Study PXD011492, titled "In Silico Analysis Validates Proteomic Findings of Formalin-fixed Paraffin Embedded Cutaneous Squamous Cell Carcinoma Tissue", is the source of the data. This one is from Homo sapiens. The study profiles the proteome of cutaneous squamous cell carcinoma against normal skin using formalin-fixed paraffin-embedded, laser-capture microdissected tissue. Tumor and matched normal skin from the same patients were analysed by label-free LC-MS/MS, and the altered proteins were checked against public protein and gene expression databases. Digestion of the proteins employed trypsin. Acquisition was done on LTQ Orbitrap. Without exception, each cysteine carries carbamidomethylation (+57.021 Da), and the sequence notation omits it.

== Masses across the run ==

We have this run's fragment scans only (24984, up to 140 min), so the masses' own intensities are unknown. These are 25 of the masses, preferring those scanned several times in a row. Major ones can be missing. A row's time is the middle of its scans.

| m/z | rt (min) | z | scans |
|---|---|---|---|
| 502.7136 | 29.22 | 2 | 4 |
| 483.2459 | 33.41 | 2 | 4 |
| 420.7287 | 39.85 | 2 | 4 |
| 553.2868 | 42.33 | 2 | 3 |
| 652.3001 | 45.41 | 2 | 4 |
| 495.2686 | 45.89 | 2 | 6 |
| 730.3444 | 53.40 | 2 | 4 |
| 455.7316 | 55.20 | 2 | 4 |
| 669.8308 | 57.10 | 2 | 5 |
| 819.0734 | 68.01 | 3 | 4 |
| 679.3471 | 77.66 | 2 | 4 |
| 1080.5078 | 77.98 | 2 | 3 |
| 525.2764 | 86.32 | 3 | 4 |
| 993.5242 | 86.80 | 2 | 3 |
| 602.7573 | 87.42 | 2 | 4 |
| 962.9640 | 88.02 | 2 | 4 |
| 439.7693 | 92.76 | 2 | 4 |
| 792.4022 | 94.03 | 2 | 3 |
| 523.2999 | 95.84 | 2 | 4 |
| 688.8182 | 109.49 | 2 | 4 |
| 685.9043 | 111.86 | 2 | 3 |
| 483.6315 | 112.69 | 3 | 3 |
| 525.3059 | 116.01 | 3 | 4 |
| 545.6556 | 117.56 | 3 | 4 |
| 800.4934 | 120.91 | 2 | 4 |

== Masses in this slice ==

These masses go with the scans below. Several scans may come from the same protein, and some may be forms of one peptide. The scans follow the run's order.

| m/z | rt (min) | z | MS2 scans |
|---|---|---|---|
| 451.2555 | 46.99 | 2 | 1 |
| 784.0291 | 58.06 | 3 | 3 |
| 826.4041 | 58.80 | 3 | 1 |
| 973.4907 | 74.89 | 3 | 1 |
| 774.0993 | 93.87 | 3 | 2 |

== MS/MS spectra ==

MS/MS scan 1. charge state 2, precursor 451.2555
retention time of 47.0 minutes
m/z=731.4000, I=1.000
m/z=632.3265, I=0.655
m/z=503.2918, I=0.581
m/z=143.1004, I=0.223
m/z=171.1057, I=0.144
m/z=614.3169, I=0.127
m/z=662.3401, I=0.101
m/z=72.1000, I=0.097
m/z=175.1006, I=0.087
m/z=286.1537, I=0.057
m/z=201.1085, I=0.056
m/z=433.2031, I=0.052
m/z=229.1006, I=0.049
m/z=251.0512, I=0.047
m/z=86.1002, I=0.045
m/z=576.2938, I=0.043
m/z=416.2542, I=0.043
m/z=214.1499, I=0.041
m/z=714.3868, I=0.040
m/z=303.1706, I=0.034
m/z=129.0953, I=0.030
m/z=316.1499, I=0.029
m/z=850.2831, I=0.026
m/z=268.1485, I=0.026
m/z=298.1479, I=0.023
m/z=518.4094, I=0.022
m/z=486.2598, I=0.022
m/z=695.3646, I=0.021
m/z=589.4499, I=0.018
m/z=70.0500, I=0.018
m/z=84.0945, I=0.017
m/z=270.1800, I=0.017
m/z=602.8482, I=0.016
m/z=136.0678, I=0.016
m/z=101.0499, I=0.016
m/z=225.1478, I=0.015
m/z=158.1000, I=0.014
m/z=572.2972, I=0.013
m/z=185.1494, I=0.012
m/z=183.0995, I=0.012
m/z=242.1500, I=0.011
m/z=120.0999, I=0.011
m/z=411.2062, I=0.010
First choice: GIIDSQIR (doubtful, 20%); GLDLTNLR (doubtful, 20%)
From: Nesprin-1 (SYNE1, Q8NF91), if the peptide is right
Ion assignments (first sequence): 416.2542 = y3 | 503.2918 = y4 | 731.4000 = y6 | 486.2598 = b5 | 614.3169 = b6 | 714.3868 = y6-NH3 | 242.1500 = int(QI) | 316.1499 = int(IDS)

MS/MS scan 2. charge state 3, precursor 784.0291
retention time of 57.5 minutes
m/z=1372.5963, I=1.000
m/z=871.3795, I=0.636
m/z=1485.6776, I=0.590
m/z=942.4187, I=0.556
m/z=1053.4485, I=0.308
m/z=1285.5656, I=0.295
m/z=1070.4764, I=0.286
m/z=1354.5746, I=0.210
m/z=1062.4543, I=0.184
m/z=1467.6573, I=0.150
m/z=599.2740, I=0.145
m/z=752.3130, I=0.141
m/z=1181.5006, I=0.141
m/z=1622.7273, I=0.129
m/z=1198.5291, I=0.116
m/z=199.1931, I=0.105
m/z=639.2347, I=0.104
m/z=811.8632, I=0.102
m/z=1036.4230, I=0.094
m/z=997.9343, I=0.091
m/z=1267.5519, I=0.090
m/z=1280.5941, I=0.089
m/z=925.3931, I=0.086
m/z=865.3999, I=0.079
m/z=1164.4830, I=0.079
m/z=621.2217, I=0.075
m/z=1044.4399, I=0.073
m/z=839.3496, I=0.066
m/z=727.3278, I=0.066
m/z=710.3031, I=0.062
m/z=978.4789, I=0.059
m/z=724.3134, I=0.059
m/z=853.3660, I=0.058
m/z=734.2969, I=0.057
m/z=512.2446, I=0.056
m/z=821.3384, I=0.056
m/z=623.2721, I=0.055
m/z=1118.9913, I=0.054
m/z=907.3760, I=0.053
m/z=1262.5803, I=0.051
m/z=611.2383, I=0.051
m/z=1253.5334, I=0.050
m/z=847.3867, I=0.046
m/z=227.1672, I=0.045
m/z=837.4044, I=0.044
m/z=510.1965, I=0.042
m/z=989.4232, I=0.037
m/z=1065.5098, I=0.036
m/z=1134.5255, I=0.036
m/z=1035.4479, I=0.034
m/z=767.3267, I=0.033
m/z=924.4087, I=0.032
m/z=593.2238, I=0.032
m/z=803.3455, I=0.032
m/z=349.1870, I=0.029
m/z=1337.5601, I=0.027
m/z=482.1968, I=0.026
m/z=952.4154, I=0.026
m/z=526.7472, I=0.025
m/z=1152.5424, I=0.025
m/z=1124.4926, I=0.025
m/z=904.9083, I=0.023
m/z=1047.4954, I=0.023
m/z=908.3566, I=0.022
First choice: LLEGEDAHLSSQQASGQSYSSR (confident, 99%)
From: Keratin, type I cytoskeletal 16 (KRT16, P08779) (or a close relative)
Ion assignments: 512.2446 = y4 | 599.2740 = y5 | 727.3278 = y6 | 871.3795 = y8 | 942.4187 = y9 | 1070.4764 = y10 | 1198.5291 = y11 | 1285.5656 = y12 | 1372.5963 = y13 | 1485.6776 = y14 | 1622.7273 = y15 | 811.8632 = y15²⁺ | 847.3867 = y16²⁺ | 904.9083 = y17²⁺ | 997.9343 = y19²⁺ | 1062.4543 = y20²⁺ | 1118.9913 = y21²⁺ | 865.3999 = b8 | 978.4789 = b9 | 1065.5098 = b10 | 1152.5424 = b11 | 1280.5941 = b12 | 710.3031 = y6-NH3 | 767.3267 = y7-NH3 | 853.3660 = y8-H2O | 924.4087 = y9-H2O | 925.3931 = y9-NH3 | 1053.4485 = y10-NH3 | 1181.5006 = y11-NH3 | 1267.5519 = y12-H2O | 1354.5746 = y13-H2O | 1467.6573 = y14-H2O | 803.3455 = y15-NH3²⁺ | 989.4232 = y19-NH3²⁺ | 1047.4954 = b10-H2O | 1134.5255 = b11-H2O | 1262.5803 = b12-H2O | 837.4044 = a8

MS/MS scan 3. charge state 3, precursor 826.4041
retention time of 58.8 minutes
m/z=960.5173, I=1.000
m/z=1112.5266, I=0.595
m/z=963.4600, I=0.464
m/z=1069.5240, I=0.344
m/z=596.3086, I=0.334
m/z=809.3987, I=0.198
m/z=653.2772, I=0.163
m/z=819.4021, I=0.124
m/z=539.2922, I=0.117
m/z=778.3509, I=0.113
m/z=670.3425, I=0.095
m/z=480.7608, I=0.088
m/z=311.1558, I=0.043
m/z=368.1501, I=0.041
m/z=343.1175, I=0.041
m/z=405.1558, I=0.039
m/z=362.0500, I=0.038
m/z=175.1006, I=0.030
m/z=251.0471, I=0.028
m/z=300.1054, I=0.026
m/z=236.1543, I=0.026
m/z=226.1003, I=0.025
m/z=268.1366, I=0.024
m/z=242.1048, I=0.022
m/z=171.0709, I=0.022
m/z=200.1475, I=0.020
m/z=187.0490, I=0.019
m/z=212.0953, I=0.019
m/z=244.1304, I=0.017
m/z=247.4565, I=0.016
First choice: GPVGPSGP(ox)P(ox)GKDGTSGHPGPIGPP(ox)GPR (doubtful, 30%)
From: Collagen alpha-1(III) chain (COL3A1, P02461), if the peptide is right
Ion assignments: 539.2922 = y5 | 596.3086 = y6 | 960.5173 = y10 | 480.7608 = y10²⁺ | 963.4600 = y20²⁺ | 1112.5266 = y24²⁺

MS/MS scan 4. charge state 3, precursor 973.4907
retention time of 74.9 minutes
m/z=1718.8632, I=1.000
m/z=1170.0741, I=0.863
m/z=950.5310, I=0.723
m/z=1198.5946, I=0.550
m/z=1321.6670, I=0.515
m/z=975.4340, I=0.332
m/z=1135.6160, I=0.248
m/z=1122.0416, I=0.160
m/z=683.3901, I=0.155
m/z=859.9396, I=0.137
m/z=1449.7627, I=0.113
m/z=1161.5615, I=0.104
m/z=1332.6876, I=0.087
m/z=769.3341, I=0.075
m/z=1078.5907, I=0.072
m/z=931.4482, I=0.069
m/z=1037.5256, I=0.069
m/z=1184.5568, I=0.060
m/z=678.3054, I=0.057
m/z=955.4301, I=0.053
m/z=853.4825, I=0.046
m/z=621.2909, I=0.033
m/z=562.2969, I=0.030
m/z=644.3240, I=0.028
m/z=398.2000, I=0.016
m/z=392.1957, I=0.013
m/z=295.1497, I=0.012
First choice: GPTGPIGPP(ox)GPAGQPGDKGEGGAPGLP(ox)GIAGPR (doubtful, 30%)
From: Collagen alpha-1(III) chain (COL3A1, P02461), if the peptide is right
Ion assignments: 683.3901 = y7 | 853.4825 = y9 | 950.5310 = y10 | 1078.5907 = y12 | 1135.6160 = y13 | 1321.6670 = y15 | 1449.7627 = y16 | 1718.8632 = y19 | 859.9396 = y19²⁺ | 1170.0741 = y26²⁺ | 1198.5946 = y27²⁺ | 1161.5615 = y26-NH3²⁺ | 392.1957 = b5-H2O | 562.2969 = b7-H2O | 398.2000 = int(PGDK)

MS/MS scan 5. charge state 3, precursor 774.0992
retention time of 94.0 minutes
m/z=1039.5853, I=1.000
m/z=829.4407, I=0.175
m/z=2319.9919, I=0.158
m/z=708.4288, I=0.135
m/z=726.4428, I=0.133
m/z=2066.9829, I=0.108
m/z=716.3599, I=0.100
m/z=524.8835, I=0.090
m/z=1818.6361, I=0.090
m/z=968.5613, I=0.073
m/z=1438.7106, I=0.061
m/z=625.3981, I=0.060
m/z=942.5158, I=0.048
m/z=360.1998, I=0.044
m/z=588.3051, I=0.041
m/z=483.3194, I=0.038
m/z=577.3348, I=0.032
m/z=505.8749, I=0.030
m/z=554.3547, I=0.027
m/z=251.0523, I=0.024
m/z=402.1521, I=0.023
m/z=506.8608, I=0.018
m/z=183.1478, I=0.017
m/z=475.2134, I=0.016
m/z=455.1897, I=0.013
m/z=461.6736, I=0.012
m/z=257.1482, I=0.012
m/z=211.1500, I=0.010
First choice: NK(me)IIAATIENAQPILQIDNAR (fairly confident, 85%)
From: Keratin, type I cytoskeletal 16 (KRT16, P08779) (or a close relative)
Ion assignments: 360.1998 = y3 | 475.2134 = y4 | 588.3051 = y5 | 716.3599 = y6 | 829.4407 = y7 | 942.5158 = y8 | 1039.5853 = y9 | 483.3194 = b4 | 554.3547 = b5 | 625.3981 = b6 | 726.4428 = b7 | 968.5613 = b9 | 577.3348 = b11²⁺ | 708.4288 = b7-H2O

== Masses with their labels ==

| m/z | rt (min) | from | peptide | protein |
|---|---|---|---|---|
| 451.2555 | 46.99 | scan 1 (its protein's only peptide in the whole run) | GIIDSQIR (only a guess) | SYNE1, if the peptide is right (rests on one peptide) |
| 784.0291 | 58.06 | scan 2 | LLEGEDAHLSSQQASGQSYSSR | KRT16 (or a close relative) |
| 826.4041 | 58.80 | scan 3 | GPVGPSGP(ox)P(ox)GKDGTSGHPGPIGPP(ox)GPR (only a guess) | COL3A1, if the peptide is right |
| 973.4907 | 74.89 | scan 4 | GPTGPIGPP(ox)GPAGQPGDKGEGGAPGLP(ox)GIAGPR (only a guess) | COL3A1, if the peptide is right |
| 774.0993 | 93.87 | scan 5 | NK(me)IIAATIENAQPILQIDNAR | KRT16 (or a close relative) |

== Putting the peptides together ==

- Scans 2 and 5: 2 peptides of Keratin, type I cytoskeletal 16 (KRT16, P08779). These scans cover residues 176-196 and 420-441 of its 473 residues.